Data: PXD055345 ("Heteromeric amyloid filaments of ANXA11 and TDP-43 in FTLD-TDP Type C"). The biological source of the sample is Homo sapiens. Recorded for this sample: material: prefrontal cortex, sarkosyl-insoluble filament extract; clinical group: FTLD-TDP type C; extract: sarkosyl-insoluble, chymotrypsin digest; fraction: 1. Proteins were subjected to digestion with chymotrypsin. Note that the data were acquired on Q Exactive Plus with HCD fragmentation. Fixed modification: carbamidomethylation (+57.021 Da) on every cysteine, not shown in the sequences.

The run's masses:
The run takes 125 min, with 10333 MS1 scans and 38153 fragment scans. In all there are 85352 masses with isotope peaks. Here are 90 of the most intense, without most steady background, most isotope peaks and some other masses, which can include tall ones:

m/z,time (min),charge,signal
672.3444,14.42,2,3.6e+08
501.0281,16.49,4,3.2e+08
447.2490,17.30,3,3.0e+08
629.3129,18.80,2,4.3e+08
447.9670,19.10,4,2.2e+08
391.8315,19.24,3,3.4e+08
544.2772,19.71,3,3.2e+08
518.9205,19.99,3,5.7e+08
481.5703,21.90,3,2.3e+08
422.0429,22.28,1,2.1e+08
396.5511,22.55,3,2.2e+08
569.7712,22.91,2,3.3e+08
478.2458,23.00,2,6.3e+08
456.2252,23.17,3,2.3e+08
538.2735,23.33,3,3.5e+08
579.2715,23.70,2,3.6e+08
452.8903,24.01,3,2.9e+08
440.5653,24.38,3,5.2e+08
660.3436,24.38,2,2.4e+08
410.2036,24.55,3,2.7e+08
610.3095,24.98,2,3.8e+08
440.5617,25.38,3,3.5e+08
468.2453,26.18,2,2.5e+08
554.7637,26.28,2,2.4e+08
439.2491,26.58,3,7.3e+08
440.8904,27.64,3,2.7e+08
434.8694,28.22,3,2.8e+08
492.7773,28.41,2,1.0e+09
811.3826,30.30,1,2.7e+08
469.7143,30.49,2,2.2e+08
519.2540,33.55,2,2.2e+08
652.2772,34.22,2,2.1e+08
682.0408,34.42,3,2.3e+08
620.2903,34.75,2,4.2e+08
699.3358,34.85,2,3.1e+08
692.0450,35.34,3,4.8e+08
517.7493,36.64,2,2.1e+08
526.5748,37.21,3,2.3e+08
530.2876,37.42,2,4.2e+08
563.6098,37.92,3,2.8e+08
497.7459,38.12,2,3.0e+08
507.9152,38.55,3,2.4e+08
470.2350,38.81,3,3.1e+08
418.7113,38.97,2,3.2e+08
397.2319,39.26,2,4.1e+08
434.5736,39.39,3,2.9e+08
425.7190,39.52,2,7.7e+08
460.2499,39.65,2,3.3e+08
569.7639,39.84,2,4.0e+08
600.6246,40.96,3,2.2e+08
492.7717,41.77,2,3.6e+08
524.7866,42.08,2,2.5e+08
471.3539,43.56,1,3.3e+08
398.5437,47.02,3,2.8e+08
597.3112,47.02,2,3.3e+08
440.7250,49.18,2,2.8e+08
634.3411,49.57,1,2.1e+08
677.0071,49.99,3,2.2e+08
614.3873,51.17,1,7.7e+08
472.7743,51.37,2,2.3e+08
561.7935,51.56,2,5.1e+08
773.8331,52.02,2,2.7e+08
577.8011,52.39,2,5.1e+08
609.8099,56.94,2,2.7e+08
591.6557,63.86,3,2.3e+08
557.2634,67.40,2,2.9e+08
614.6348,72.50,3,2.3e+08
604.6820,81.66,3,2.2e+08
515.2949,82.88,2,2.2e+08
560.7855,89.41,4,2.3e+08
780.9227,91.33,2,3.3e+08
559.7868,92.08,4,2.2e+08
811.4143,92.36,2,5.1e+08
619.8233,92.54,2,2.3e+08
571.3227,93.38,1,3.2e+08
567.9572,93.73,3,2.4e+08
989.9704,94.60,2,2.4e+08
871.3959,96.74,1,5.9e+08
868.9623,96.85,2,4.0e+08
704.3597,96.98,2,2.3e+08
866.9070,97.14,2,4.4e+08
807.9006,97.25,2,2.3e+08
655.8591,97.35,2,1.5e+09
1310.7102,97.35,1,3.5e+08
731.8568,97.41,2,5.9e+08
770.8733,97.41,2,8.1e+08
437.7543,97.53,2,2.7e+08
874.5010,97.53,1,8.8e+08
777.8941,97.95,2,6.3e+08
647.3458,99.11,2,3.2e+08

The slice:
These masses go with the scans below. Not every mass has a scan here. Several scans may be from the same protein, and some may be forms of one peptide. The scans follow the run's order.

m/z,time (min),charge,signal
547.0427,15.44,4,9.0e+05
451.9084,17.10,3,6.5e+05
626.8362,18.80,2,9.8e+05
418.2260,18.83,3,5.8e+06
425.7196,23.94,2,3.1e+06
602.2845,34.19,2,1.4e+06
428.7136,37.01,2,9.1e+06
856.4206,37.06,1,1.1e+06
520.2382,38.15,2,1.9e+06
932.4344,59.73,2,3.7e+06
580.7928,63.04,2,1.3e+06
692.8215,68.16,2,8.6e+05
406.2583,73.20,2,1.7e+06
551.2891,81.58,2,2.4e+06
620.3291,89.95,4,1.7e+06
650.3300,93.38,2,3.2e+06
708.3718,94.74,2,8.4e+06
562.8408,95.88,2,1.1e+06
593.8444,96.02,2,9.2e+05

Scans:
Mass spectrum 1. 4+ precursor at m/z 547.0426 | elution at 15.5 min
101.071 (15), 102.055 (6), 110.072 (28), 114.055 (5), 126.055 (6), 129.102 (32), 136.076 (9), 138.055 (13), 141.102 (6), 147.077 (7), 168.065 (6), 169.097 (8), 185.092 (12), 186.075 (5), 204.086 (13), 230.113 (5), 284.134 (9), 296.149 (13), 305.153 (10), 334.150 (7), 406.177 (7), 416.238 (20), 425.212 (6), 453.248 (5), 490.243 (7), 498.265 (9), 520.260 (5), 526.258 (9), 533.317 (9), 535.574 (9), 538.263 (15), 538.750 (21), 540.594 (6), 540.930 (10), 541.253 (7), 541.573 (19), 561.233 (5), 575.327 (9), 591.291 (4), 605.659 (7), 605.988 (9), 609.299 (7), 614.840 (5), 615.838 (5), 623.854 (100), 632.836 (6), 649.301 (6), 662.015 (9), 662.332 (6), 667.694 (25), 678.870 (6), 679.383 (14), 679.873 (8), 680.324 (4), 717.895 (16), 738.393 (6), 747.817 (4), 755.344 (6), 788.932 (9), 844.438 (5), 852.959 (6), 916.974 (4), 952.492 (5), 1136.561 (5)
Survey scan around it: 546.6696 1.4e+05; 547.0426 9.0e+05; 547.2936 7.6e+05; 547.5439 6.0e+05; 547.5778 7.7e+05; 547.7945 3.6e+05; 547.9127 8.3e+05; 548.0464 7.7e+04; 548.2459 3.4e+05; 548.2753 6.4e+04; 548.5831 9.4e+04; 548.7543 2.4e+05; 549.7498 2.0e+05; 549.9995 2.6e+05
Call: [+42.0106]-AAPAQQTTQPGGGKRKGKAQY
Conf.: 90%
Not ruled out: none close
Protein: THUMP domain-containing protein 1 (THUMPD1, Q9NXG2)
Fragment matches: 575.327 [y11^2+], 623.854 [y12^2+], 416.238 [y12^3+], 788.932 [y15^2+], 852.959 [y16^2+], 667.694 [y19^3+], 114.055 [b1], 185.092 [b2], 609.299 [b6], 844.438 [y16-NH3^2+], 591.291 [b6-H2O], 425.212 [internal PAQQ], 526.258 [internal PAQQT], 101.071 [immonium Q], 136.076 [immonium Y]

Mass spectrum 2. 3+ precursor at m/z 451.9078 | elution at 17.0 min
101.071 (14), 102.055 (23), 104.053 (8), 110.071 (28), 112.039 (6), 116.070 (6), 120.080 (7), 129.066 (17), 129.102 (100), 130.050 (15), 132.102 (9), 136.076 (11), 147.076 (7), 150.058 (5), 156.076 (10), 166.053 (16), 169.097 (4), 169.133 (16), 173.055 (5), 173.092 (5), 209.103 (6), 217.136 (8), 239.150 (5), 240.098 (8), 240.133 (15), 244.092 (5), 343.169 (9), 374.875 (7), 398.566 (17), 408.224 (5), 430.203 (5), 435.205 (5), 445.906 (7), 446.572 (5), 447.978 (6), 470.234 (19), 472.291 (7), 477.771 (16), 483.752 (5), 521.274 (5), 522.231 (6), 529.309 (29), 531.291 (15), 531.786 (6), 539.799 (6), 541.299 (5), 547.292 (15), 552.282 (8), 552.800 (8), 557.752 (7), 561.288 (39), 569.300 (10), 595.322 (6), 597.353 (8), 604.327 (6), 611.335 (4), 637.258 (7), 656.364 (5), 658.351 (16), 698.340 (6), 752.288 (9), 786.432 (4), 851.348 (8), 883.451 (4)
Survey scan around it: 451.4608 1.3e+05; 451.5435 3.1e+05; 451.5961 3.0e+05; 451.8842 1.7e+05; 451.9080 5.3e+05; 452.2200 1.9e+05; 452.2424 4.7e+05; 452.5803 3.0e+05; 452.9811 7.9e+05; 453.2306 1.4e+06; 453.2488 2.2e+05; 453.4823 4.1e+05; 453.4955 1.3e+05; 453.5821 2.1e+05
Call: RPSEVESKAHLT
Conf.: 85%
Not ruled out: none close
Protein: Active breakpoint cluster region-related protein (ABR, Q12979)
Fragment matches: 656.364 [y6], 470.234 [b4], 569.300 [b5], 698.340 [b6], 561.288 [b10^2+], 102.055 [y1-H2O], 552.282 [b5-NH3], 483.752 [b9-H2O^2+], 445.906 [prec-H2O^3+], 110.071 [immonium H]

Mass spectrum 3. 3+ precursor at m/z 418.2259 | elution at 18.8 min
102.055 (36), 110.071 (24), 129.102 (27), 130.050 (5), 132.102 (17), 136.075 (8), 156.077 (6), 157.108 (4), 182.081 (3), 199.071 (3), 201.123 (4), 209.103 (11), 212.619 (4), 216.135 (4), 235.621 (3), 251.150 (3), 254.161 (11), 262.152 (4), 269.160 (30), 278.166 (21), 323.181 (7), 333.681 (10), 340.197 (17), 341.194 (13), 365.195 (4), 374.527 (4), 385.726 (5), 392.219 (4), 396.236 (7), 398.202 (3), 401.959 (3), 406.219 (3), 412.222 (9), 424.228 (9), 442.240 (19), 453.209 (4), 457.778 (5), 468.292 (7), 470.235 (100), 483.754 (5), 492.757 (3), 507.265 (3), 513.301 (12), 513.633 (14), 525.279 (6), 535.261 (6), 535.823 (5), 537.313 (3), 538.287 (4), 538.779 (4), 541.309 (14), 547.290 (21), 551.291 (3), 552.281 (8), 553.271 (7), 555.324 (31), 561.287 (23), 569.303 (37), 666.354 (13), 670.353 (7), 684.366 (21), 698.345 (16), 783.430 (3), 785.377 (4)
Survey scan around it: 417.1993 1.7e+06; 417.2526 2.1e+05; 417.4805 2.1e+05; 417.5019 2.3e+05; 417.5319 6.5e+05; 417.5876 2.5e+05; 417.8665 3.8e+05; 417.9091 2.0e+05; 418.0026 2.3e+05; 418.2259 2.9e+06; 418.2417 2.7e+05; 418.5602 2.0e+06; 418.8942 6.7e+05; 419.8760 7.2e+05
Against scan 2, this peptide measures about 101.05 Da lighter. Shared peaks include that scan's b4, b5, b6 and b10^2+. Moved by the same mass: that scan's y6 to 555.324 (y5 here).
Call: RPSEVESKAHL
Conf.: 99%
Not ruled out: none close
Protein: Active breakpoint cluster region-related protein (ABR, Q12979)
Fragment matches: 132.102 [y1], 269.160 [y2], 340.197 [y3], 468.292 [y4], 555.324 [y5], 278.166 [y5^2+], 684.366 [y6], 783.430 [y7], 392.219 [y7^2+], 254.161 [b2], 341.194 [b3], 470.235 [b4], 235.621 [b4^2+], 569.303 [b5], 698.345 [b6], 785.377 [b7], 492.757 [b9^2+], 561.287 [b10^2+], 251.150 [y2-H2O], 537.313 [y5-H2O], 666.354 [y6-H2O], 333.681 [y6-H2O^2+], 323.181 [b3-H2O], 453.209 [b4-NH3], 551.291 [b5-H2O], 552.281 [b5-NH3], 483.754 [b9-H2O^2+], 442.240 [a4], 541.309 [a5], 670.353 [a6], 412.222 [prec-H2O^3+], 209.103 [internal AH], 216.135 [internal SK], 424.228 [internal SKAH], 102.055 [immonium E], 110.071 [immonium H]

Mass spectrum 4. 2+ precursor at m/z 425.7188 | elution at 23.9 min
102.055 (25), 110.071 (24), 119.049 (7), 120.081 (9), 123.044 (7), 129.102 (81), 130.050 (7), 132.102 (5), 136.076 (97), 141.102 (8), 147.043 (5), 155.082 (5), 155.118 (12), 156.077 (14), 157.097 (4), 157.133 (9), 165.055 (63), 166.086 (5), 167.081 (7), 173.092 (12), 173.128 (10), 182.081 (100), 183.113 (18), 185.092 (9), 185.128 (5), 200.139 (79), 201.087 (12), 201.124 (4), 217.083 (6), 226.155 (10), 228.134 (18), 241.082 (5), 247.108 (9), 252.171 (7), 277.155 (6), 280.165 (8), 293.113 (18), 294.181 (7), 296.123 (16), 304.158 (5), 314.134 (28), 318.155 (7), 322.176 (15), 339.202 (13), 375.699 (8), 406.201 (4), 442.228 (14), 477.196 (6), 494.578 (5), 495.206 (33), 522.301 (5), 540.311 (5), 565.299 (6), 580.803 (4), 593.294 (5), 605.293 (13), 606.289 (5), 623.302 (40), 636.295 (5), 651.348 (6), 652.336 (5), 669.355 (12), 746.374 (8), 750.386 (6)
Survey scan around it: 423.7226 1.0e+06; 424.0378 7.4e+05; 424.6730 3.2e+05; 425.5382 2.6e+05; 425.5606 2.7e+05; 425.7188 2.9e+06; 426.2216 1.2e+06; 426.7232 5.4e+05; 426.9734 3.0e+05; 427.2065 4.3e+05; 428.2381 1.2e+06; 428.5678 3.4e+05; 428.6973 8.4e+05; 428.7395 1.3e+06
Call: NLKPSEY
Conf.: 99%
Not ruled out: none close
Protein: Choline transporter-like protein 1 (SLC44A1, Q8WWI5)
Fragment matches: 182.081 [y1], 495.206 [y4], 623.302 [y5], 228.134 [b2], 540.311 [b5], 669.355 [b6], 293.113 [y2-H2O], 477.196 [y4-H2O], 605.293 [y5-H2O], 339.202 [b3-NH3], 522.301 [b5-H2O], 651.348 [b6-H2O], 200.139 [a2], 157.097 [internal PS-CO], 167.081 [internal PS-H2O], 185.092 [internal PS], 217.083 [internal SE], 226.155 [internal KP], 296.123 [internal PSE-H2O], 314.134 [internal PSE], 442.228 [internal KPSE], 102.055 [immonium E], 136.076 [immonium Y]

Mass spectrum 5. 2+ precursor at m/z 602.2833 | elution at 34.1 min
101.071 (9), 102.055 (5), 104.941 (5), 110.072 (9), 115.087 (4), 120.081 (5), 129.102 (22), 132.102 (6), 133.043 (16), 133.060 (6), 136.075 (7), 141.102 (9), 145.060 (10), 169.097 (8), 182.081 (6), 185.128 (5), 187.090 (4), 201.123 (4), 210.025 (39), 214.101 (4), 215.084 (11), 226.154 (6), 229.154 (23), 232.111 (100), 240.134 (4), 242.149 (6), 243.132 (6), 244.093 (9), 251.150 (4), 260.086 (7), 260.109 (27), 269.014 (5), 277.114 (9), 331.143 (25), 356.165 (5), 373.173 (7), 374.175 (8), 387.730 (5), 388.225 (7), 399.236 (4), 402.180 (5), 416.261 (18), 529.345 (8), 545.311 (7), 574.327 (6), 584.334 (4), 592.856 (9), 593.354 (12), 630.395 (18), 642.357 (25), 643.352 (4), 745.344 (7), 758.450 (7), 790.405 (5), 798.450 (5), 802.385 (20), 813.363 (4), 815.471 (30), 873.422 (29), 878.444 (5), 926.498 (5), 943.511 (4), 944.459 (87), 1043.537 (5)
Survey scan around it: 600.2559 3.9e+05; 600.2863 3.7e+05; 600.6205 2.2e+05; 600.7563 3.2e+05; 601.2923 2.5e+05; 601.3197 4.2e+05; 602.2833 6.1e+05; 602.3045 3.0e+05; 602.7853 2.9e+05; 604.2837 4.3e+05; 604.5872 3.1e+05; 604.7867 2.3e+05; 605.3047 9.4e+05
Call: CVAACPRQEL
Conf.: 99%
Not ruled out: none close
Protein: Choline transporter-like protein 1 (SLC44A1, Q8WWI5)
Fragment matches: 132.102 [y1], 545.311 [y4], 642.357 [y5], 802.385 [y6], 873.422 [y7], 944.459 [y8], 1043.537 [y9], 260.109 [b2], 331.143 [b3], 402.180 [b4], 243.132 [y2-H2O], 133.043 [a1], 232.111 [a2], 242.149 [internal VAA], 101.071 [immonium Q], 102.055 [immonium E]

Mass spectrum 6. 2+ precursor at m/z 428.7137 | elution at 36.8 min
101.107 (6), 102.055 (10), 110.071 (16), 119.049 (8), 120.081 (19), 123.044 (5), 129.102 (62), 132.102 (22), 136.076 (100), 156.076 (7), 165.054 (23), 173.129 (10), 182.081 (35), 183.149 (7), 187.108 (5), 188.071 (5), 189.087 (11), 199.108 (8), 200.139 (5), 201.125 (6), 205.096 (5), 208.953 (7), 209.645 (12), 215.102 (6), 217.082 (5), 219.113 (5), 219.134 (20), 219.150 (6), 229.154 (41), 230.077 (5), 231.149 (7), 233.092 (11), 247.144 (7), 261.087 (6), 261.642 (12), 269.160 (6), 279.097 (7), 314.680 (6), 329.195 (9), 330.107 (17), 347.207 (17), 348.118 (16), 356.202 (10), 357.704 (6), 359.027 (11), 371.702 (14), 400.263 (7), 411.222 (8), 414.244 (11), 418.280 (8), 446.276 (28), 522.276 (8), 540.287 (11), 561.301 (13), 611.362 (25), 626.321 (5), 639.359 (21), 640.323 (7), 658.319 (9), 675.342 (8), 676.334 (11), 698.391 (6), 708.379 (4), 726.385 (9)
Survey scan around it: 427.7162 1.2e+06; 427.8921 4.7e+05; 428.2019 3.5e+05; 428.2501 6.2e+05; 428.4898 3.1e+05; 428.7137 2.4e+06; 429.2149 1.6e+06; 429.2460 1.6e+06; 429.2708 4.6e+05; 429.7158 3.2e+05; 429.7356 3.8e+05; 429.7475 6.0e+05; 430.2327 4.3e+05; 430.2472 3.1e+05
Call: KAFVDNY
Conf.: 99%
Not ruled out: none close
Protein: Active breakpoint cluster region-related protein (ABR, Q12979)
Fragment matches: 182.081 [y1], 200.139 [b2], 347.207 [b3], 446.276 [b4], 561.301 [b5], 675.342 [b6], 279.097 [y2-NH3], 329.195 [b3-H2O], 658.319 [b6-NH3], 101.107 [a1], 418.280 [a4], 120.081 [immonium F], 136.076 [immonium Y]

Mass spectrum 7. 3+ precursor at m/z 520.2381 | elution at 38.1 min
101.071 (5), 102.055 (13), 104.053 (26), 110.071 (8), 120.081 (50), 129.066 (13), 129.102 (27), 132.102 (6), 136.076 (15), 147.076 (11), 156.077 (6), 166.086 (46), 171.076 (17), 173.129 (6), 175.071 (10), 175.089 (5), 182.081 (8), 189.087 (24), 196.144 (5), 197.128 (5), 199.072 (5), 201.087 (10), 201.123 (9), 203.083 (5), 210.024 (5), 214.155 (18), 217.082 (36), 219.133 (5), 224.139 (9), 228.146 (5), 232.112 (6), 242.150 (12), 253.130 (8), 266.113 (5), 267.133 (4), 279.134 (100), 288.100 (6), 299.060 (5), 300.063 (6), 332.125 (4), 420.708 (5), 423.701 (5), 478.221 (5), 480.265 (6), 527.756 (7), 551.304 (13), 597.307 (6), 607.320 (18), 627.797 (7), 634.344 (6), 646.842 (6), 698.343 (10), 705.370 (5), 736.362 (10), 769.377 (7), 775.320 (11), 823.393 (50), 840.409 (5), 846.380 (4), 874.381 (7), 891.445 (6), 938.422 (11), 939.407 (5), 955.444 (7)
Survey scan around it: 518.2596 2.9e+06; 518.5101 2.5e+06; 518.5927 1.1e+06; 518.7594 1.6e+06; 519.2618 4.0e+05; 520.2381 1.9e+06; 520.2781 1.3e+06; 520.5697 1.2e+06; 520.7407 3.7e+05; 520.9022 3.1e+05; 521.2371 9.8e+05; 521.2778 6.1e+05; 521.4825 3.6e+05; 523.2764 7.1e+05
Call: no confident match

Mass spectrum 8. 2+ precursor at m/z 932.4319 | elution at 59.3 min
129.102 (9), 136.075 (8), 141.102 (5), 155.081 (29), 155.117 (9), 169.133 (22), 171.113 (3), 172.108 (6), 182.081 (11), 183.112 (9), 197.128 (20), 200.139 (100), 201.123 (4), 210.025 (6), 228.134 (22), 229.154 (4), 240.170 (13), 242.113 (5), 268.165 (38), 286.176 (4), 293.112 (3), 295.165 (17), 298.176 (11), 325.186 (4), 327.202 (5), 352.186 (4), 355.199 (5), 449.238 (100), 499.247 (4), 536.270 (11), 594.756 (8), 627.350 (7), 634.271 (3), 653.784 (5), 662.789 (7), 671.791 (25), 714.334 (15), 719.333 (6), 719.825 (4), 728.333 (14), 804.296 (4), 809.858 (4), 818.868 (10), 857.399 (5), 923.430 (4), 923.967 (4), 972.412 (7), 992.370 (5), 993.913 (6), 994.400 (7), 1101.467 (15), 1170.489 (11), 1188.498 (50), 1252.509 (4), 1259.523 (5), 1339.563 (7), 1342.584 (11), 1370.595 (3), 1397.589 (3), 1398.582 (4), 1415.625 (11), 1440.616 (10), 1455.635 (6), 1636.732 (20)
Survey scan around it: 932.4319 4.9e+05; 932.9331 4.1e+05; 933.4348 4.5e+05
Call: NIPVTSNKDDDESPGLY
Conf.: 99%
Not ruled out: none close
Protein: Active breakpoint cluster region-related protein (ABR, Q12979)
Fragment matches: 182.081 [y1], 295.165 [y2], 352.186 [y3], 449.238 [y4], 536.270 [y5], 1339.563 [y12], 1440.616 [y13], 1636.732 [y15], 818.868 [y15^2+], 228.134 [b2], 325.186 [b3], 1415.625 [b13], 809.858 [y15-H2O^2+], 200.139 [a2], 923.430 [prec-H2O^2+], 155.081 [internal PG], 169.133 [internal PV-CO], 171.113 [internal GL], 183.112 [internal VT-H2O], 197.128 [internal PV], 201.123 [internal VT], 242.113 [internal SPG], 268.165 [internal PGL], 298.176 [internal PVT], 355.199 [internal SPGL], 499.247 [internal PVTSN], 136.075 [immonium Y]

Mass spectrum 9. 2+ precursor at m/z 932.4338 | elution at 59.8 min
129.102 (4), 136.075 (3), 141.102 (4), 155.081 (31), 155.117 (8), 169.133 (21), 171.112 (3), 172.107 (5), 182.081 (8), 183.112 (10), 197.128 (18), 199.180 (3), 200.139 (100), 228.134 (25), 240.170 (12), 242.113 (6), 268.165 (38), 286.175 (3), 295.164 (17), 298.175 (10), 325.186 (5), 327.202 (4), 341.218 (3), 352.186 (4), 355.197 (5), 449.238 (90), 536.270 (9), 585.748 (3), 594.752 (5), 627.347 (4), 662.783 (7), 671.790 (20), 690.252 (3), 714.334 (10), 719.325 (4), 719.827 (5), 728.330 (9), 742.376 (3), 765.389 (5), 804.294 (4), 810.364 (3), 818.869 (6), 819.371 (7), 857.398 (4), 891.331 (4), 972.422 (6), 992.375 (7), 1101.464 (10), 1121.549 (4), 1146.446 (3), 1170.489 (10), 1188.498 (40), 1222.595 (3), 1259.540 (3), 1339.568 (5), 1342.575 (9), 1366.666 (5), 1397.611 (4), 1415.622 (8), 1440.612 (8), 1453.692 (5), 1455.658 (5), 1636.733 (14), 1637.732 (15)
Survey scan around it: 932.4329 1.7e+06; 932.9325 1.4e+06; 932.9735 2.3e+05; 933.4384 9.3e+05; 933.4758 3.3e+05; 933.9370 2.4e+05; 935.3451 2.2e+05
The same precursor as scan 8. The peaks in common include that scan's y2, y3, y4, y5, y12, y13, y15 and y15^2+.
Call: NIPVTSNKDDDESPGLY
Conf.: 99%
Not ruled out: none close
Protein: Active breakpoint cluster region-related protein (ABR, Q12979)
Fragment matches: 182.081 [y1], 295.164 [y2], 352.186 [y3], 449.238 [y4], 536.270 [y5], 1339.568 [y12], 1440.612 [y13], 1636.733 [y15], 818.869 [y15^2+], 228.134 [b2], 325.186 [b3], 1415.622 [b13], 992.375 [y9-H2O], 1397.611 [b13-H2O], 200.139 [a2], 155.081 [internal PG], 169.133 [internal PV-CO], 171.112 [internal GL], 197.128 [internal PV], 242.113 [internal SPG], 268.165 [internal PGL], 298.175 [internal PVT], 355.197 [internal SPGL], 627.347 [internal PVTSNK], 136.075 [immonium Y], 819.371 [y15^2+ isotope], 1637.732 [y15 isotope]

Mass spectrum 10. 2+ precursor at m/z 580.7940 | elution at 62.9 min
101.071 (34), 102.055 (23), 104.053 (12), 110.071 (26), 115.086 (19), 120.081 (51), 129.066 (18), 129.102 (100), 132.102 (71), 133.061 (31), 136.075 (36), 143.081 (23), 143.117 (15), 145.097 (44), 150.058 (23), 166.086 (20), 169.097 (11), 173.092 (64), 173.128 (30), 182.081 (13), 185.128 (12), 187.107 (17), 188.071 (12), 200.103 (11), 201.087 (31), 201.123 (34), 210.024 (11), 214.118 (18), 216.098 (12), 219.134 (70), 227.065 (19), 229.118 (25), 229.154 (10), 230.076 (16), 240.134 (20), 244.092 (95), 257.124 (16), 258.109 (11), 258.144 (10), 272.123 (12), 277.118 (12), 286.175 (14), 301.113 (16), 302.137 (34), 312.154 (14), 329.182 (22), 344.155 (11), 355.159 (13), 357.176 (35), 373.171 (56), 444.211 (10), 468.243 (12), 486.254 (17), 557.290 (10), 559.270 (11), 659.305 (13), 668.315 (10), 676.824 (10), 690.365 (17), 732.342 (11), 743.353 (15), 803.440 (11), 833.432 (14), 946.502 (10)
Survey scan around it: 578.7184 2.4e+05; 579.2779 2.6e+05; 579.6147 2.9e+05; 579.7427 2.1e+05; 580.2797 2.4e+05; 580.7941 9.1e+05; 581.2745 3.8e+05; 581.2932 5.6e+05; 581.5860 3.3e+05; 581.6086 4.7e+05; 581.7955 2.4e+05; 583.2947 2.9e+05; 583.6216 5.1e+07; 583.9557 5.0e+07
Call: TAEAIAEGAQSL
Conf.: 99%
Not ruled out: none close
Protein: Ubiquinone biosynthesis protein COQ9, mitochondrial (COQ9, O75208)
Fragment matches: 132.102 [y1], 219.134 [y2], 173.092 [b2], 302.137 [b3], 373.171 [b4], 486.254 [b5], 557.290 [b6], 743.353 [b8], 201.123 [y2-H2O], 329.182 [y3-H2O], 355.159 [b4-H2O], 468.243 [b5-H2O], 145.097 [a2], 257.124 [internal GAQ], 258.109 [internal AEG], 272.123 [internal AEA], 344.155 [internal GAQS], 101.071 [immonium Q], 102.055 [immonium E]

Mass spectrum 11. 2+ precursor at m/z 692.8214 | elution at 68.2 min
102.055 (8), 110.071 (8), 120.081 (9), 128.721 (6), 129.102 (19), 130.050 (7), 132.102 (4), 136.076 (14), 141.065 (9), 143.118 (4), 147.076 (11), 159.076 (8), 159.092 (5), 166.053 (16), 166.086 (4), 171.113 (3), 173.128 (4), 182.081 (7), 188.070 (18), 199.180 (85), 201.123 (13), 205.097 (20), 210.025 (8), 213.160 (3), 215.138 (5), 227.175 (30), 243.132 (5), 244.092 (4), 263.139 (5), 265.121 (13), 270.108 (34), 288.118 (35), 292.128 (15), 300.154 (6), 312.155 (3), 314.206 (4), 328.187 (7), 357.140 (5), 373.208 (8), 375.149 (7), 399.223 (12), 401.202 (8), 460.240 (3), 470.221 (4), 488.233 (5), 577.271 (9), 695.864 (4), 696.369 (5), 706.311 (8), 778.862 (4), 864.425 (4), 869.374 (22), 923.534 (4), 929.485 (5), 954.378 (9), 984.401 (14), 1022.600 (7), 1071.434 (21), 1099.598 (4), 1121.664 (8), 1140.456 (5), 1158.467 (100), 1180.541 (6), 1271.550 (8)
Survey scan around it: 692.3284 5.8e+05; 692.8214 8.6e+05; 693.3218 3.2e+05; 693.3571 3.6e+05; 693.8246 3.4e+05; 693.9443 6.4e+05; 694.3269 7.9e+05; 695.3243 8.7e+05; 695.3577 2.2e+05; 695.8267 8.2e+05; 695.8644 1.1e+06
Call: LLSSDYERSEW
Conf.: 99%
Not ruled out: none close
Protein: Active breakpoint cluster region-related protein (ABR, Q12979)
Fragment matches: 205.097 [y1], 577.271 [y4], 706.311 [y5], 869.374 [y6], 984.401 [y7], 1071.434 [y8], 1158.467 [y9], 1271.550 [y10], 227.175 [b2], 314.206 [b3], 1180.541 [b10], 1140.456 [y9-H2O], 199.180 [a2], 173.128 [internal LS-CO], 201.123 [internal LS], 102.055 [immonium E], 136.076 [immonium Y], 159.092 [immonium W]

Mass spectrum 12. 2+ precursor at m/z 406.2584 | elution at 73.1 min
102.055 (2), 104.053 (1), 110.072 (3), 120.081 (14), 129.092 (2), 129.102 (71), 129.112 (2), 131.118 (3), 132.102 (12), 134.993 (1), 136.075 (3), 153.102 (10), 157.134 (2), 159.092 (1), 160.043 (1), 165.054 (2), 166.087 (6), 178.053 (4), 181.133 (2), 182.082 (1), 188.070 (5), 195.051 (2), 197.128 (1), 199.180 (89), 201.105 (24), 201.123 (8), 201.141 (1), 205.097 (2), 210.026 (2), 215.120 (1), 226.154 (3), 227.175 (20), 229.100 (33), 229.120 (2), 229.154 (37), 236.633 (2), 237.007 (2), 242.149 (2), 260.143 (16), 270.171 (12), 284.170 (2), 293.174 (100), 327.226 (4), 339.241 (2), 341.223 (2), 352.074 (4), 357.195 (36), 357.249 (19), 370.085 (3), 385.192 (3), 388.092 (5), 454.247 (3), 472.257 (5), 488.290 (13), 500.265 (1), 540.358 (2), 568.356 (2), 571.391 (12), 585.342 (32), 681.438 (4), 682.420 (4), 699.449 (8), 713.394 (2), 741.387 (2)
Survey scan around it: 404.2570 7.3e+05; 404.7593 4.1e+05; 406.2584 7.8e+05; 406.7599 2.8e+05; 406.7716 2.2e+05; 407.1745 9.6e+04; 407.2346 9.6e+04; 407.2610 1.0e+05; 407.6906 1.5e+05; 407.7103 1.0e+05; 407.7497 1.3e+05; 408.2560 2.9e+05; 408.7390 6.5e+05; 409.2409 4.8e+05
Call: LLPMKPL
Conf.: 98%
Not ruled out: none close
Protein: Active breakpoint cluster region-related protein (ABR, Q12979) (or a close relative)
Fragment matches: 132.102 [y1], 229.154 [y2], 357.249 [y3], 488.290 [y4], 585.342 [y5], 293.174 [y5^2+], 227.175 [b2], 339.241 [y3-H2O], 199.180 [a2], 201.105 [internal PM-CO], 226.154 [internal KP], 229.100 [internal PM], 260.143 [internal MK], 357.195 [internal PMK], 454.247 [internal PMKP], 104.053 [immonium M]

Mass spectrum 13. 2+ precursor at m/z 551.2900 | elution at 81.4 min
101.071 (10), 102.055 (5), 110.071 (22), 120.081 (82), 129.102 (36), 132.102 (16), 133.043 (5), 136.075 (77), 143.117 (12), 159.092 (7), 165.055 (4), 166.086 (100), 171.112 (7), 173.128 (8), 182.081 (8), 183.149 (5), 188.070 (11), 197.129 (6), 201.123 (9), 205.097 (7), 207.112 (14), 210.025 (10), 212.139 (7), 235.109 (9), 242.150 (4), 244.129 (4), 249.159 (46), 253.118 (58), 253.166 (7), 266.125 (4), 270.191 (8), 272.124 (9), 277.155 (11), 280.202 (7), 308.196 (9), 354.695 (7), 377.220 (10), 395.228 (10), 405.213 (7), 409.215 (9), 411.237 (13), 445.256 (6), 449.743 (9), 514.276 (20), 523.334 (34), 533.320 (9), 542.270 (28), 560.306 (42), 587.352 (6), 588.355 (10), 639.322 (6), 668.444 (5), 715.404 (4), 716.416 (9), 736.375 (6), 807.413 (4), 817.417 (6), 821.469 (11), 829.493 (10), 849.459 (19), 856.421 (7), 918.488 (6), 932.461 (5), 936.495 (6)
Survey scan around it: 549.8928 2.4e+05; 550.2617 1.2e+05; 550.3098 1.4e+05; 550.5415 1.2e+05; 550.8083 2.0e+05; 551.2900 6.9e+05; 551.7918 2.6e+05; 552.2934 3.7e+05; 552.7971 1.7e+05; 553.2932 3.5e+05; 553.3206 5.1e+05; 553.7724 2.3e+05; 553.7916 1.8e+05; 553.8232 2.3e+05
Call: YLQHPPISF
Conf.: 99%
Not ruled out: none close
Protein: Active breakpoint cluster region-related protein (ABR, Q12979)
Fragment matches: 166.086 [y1], 253.118 [y2], 560.306 [y5], 277.155 [b2], 405.213 [b3], 542.270 [b4], 639.322 [b5], 736.375 [b6], 849.459 [b7], 936.495 [b8], 235.109 [y2-H2O], 807.413 [y7-H2O], 918.488 [b8-H2O], 249.159 [a2], 377.220 [a3], 514.276 [a4], 821.469 [a7], 173.128 [internal IS-CO], 201.123 [internal IS], 242.150 [internal LQ], 266.125 [internal QH], 308.196 [internal PPI], 395.228 [internal PPIS], 445.256 [internal HPPI], 101.071 [immonium Q], 110.071 [immonium H], 120.081 [immonium F], 136.075 [immonium Y]

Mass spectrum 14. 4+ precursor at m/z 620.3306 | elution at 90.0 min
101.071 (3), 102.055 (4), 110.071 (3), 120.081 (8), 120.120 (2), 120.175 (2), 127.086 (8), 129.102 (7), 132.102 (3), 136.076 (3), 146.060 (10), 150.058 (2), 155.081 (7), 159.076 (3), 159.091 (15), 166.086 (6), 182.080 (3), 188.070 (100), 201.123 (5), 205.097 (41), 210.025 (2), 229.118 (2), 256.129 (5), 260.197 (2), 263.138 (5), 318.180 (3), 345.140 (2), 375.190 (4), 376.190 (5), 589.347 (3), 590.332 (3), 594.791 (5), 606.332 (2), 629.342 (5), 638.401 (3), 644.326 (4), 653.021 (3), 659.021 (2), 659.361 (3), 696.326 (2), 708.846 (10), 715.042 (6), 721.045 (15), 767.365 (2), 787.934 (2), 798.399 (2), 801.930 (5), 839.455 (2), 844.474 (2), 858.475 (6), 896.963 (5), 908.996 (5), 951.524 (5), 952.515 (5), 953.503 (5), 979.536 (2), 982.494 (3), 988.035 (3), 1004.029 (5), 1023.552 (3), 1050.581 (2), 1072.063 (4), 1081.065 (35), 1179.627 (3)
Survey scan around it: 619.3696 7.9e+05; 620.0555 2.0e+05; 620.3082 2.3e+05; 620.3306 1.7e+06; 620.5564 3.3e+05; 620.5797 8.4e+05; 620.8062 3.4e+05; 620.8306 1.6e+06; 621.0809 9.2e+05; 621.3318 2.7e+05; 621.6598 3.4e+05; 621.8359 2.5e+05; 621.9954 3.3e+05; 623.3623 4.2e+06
Call: GPTLLRPSEVESKAHLTSAADIW
Conf.: 99%
Not ruled out: none close
Protein: Active breakpoint cluster region-related protein (ABR, Q12979)
Fragment matches: 205.097 [y1], 318.180 [y2], 155.081 [b2], 256.129 [b3], 638.401 [b6], 951.524 [b9], 1050.581 [b10], 1179.627 [b11], 801.930 [b15^2+], 858.475 [b16^2+], 908.996 [b17^2+], 606.332 [b17^3+], 952.515 [b18^2+], 988.035 [b19^2+], 659.021 [b19^3+], 1023.552 [b20^2+], 1081.065 [b21^2+], 721.045 [b21^3+], 1072.063 [b21-H2O^2+], 127.086 [a2], 159.076 [internal SA], 201.123 [internal EV-CO], 229.118 [internal EV], 345.140 [internal SAAD], 102.055 [immonium E], 110.071 [immonium H], 159.091 [immonium W], 659.361 [b19^3+ isotope]

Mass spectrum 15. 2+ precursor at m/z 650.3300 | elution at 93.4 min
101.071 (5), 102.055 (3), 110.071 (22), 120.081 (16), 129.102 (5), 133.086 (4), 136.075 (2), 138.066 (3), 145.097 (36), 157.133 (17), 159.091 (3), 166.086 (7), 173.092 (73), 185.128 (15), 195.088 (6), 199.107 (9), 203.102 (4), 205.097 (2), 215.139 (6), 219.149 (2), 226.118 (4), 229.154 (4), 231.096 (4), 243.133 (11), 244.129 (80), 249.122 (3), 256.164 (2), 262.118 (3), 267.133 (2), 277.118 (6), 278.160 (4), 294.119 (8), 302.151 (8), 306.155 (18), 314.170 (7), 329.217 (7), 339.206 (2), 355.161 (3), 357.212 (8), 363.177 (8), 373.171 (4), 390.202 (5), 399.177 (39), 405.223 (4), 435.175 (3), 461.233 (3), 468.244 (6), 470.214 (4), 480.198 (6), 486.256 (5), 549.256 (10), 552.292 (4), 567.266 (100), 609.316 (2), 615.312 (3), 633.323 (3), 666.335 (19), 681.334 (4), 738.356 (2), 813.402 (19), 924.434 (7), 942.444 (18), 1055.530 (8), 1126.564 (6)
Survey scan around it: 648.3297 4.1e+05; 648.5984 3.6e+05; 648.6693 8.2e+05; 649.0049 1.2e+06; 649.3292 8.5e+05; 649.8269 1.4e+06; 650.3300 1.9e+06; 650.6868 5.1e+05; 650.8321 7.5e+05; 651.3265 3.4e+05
Call: TAALEFVPAHGW at M+1
Conf.: 99%
Not ruled out: none close
Protein: Ubiquinone biosynthesis protein COQ9, mitochondrial (COQ9, O75208)
Fragment matches: 205.097 [y1], 262.118 [y2], 399.177 [y3], 470.214 [y4], 567.266 [y5], 666.335 [y6], 813.402 [y7], 942.444 [y8], 1055.530 [y9], 1126.564 [y10], 173.092 [b2], 244.129 [b3], 357.212 [b4], 486.256 [b5], 633.323 [b6], 924.434 [y8-H2O], 226.118 [b3-H2O], 339.206 [b4-H2O], 468.244 [b5-H2O], 615.312 [b6-H2O], 145.097 [a2], 329.217 [a4], 157.133 [internal AL-CO], 185.128 [internal AL], 195.088 [internal HG], 215.139 [internal LE-CO], 243.133 [internal LE], 249.122 [internal EF-CO], 256.164 [internal AAL], 277.118 [internal EF], 306.155 [internal PAH], 314.170 [internal ALE], 363.177 [internal PAHG], 390.202 [internal LEF], 405.223 [internal VPAH], 102.055 [immonium E], 110.071 [immonium H], 120.081 [immonium F], 159.091 [immonium W]

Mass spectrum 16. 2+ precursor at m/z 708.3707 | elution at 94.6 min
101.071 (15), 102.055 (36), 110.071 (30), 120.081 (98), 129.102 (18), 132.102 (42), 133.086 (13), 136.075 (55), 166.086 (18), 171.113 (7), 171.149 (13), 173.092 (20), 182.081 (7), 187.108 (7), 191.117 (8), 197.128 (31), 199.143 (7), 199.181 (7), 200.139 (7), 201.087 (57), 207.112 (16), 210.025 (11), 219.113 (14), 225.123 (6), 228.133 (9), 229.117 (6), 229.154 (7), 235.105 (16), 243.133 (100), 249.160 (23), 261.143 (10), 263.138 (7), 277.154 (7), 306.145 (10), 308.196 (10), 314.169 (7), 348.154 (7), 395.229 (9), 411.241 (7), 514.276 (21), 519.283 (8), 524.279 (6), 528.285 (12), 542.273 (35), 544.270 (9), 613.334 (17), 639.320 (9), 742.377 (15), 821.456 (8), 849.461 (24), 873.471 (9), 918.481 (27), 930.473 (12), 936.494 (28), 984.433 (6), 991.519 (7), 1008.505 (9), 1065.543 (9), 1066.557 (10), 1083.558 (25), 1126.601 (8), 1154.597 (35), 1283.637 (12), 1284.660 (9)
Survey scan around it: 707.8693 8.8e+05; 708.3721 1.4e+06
Call: YLQHPPISFAEL at M+1
Conf.: 99%
Not ruled out: none close
Protein: Active breakpoint cluster region-related protein (ABR, Q12979)
Fragment matches: 132.102 [y1], 261.143 [y2], 873.471 [y8], 277.154 [b2], 542.273 [b4], 639.320 [b5], 849.461 [b7], 936.494 [b8], 1083.558 [b9], 1154.597 [b10], 1283.637 [b11], 243.133 [y2-H2O], 314.169 [y3-H2O], 918.481 [b8-H2O], 1065.543 [b9-H2O], 249.160 [a2], 514.276 [a4], 1126.601 [a10], 173.092 [internal AE-CO], 191.117 [internal FA-CO], 201.087 [internal AE], 207.112 [internal SF-CO], 219.113 [internal FA], 235.105 [internal SF], 306.145 [internal SFA], 308.196 [internal PPI], 348.154 [internal FAE], 395.229 [internal PPIS], 613.334 [internal PPISFA], 101.071 [immonium Q], 102.055 [immonium E], 110.071 [immonium H], 120.081 [immonium F], 136.075 [immonium Y]

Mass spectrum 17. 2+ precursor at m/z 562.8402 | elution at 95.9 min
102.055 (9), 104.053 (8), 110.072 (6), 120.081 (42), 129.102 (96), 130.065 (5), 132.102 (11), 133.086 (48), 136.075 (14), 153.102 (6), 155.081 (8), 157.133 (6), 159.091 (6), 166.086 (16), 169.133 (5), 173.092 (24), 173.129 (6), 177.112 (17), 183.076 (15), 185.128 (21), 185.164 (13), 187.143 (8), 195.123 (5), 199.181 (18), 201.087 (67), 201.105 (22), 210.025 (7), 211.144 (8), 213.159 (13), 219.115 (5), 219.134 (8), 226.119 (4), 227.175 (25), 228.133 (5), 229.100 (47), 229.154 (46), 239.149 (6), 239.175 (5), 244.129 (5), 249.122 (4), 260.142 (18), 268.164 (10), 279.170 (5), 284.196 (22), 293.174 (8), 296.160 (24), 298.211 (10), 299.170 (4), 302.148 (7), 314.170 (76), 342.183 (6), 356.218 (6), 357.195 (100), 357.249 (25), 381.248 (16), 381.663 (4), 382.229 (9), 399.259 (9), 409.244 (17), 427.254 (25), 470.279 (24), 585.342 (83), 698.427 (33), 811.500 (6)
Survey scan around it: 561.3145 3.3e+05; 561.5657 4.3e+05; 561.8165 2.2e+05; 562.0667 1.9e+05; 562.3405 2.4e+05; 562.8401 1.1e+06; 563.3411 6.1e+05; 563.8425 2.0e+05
Relative to scan 12, the neutral mass is about 313.16 Da heavier. Shared peaks include scan 12's y1, y2, y3, y5 and y5^2+.
Call: EALLLPMKPL
Conf.: 99%
Not ruled out: none close
Protein: Active breakpoint cluster region-related protein (ABR, Q12979) (or a close relative)
Fragment matches: 132.102 [y1], 229.154 [y2], 357.249 [y3], 585.342 [y5], 293.174 [y5^2+], 698.427 [y6], 201.087 [b2], 314.170 [b3], 427.254 [b4], 211.144 [y2-H2O], 470.279 [y4-H2O], 183.076 [b2-H2O], 296.160 [b3-H2O], 409.244 [b4-H2O], 102.055 [a1], 173.092 [a2], 399.259 [a4], 298.211 [internal ALL], 342.183 [internal LPM], 357.195 [internal PMK], 104.053 [immonium M]

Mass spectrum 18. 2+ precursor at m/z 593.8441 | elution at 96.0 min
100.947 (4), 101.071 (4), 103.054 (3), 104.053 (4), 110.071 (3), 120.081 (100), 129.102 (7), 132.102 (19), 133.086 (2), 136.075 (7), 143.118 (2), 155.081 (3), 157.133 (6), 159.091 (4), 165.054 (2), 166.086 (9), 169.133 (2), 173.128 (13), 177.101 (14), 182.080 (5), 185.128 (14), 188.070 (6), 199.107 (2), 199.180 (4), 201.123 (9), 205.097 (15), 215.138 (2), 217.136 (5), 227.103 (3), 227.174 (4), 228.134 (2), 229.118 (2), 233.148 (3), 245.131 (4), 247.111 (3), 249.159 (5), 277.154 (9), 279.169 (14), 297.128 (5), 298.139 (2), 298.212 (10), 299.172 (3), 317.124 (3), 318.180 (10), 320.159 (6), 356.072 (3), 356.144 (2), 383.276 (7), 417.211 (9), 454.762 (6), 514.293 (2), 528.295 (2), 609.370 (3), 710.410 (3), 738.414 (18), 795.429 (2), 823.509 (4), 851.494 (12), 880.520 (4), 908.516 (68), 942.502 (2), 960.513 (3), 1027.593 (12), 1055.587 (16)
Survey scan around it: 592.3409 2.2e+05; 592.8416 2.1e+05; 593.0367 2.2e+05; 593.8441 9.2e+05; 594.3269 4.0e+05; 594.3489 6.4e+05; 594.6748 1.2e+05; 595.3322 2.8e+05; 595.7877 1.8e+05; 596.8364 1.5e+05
Call: ILRPEELGFL
Conf.: 99%
Not ruled out: none close
Protein: ATP-dependent RNA helicase DDX18 (DDX18, Q9NVP1)
Fragment matches: 132.102 [y1], 279.169 [y2], 960.513 [y8], 227.174 [b2], 383.276 [b3], 609.370 [b5], 738.414 [b6], 851.494 [b7], 908.516 [b8], 454.762 [b8^2+], 1055.587 [b9], 528.295 [b9^2+], 318.180 [y3-H2O], 942.502 [y8-H2O], 199.180 [a2], 880.520 [a8], 1027.593 [a9], 177.101 [internal GF-CO], 199.107 [internal PE-CO], 205.097 [internal GF], 227.103 [internal PE], 356.144 [internal PEE], 120.081 [immonium F]

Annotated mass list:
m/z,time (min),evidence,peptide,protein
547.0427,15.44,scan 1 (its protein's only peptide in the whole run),[+42.0106]-AAPAQQTTQPGGGKRKGKAQY,THUMPD1 (rests on one peptide)
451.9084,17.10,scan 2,RPSEVESKAHLT,ABR
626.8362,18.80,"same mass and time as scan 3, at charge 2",RPSEVESKAHL,ABR
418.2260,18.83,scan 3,RPSEVESKAHL,ABR
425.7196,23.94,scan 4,NLKPSEY,SLC44A1
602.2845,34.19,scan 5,CVAACPRQEL,SLC44A1
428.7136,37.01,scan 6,KAFVDNY,ABR
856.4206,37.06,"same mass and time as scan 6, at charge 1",KAFVDNY,ABR
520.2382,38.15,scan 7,not assigned,-
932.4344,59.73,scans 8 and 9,NIPVTSNKDDDESPGLY,ABR
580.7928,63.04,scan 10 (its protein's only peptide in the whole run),TAEAIAEGAQSL,COQ9 (rests on one peptide)
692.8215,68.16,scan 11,LLSSDYERSEW,ABR
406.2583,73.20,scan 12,LLPMKPL,ABR (or a close relative)
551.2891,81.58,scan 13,YLQHPPISF,ABR
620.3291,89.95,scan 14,GPTLLRPSEVESKAHLTSAADIW,ABR
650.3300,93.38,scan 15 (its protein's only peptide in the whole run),TAALEFVPAHGW at M+1,COQ9 (rests on one peptide)
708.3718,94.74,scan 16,YLQHPPISFAEL at M+1,ABR
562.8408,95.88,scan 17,EALLLPMKPL,ABR (or a close relative)
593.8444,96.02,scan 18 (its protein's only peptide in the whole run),ILRPEELGFL,DDX18 (rests on one peptide)

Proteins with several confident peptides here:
- Scans 2, 3, 6, 8, 9, 11, 12, 13, 14, 16 and 17: 10 peptides of Active breakpoint cluster region-related protein (ABR, Q12979). These scans cover residues 111-120, 185-191, 440-450, 487-503, 801-823 and 837-848 of its 859 residues. 2 of the peptides could also come from a close relative.
- Scans 4 and 5: 2 peptides of Choline transporter-like protein 1 (SLC44A1, Q8WWI5). These scans cover residues 113-122 and 143-149 of its 657 residues.
- Scans 10 and 15: 2 peptides of Ubiquinone biosynthesis protein COQ9, mitochondrial (COQ9, O75208). These scans cover residues 105-128 of its 318 residues.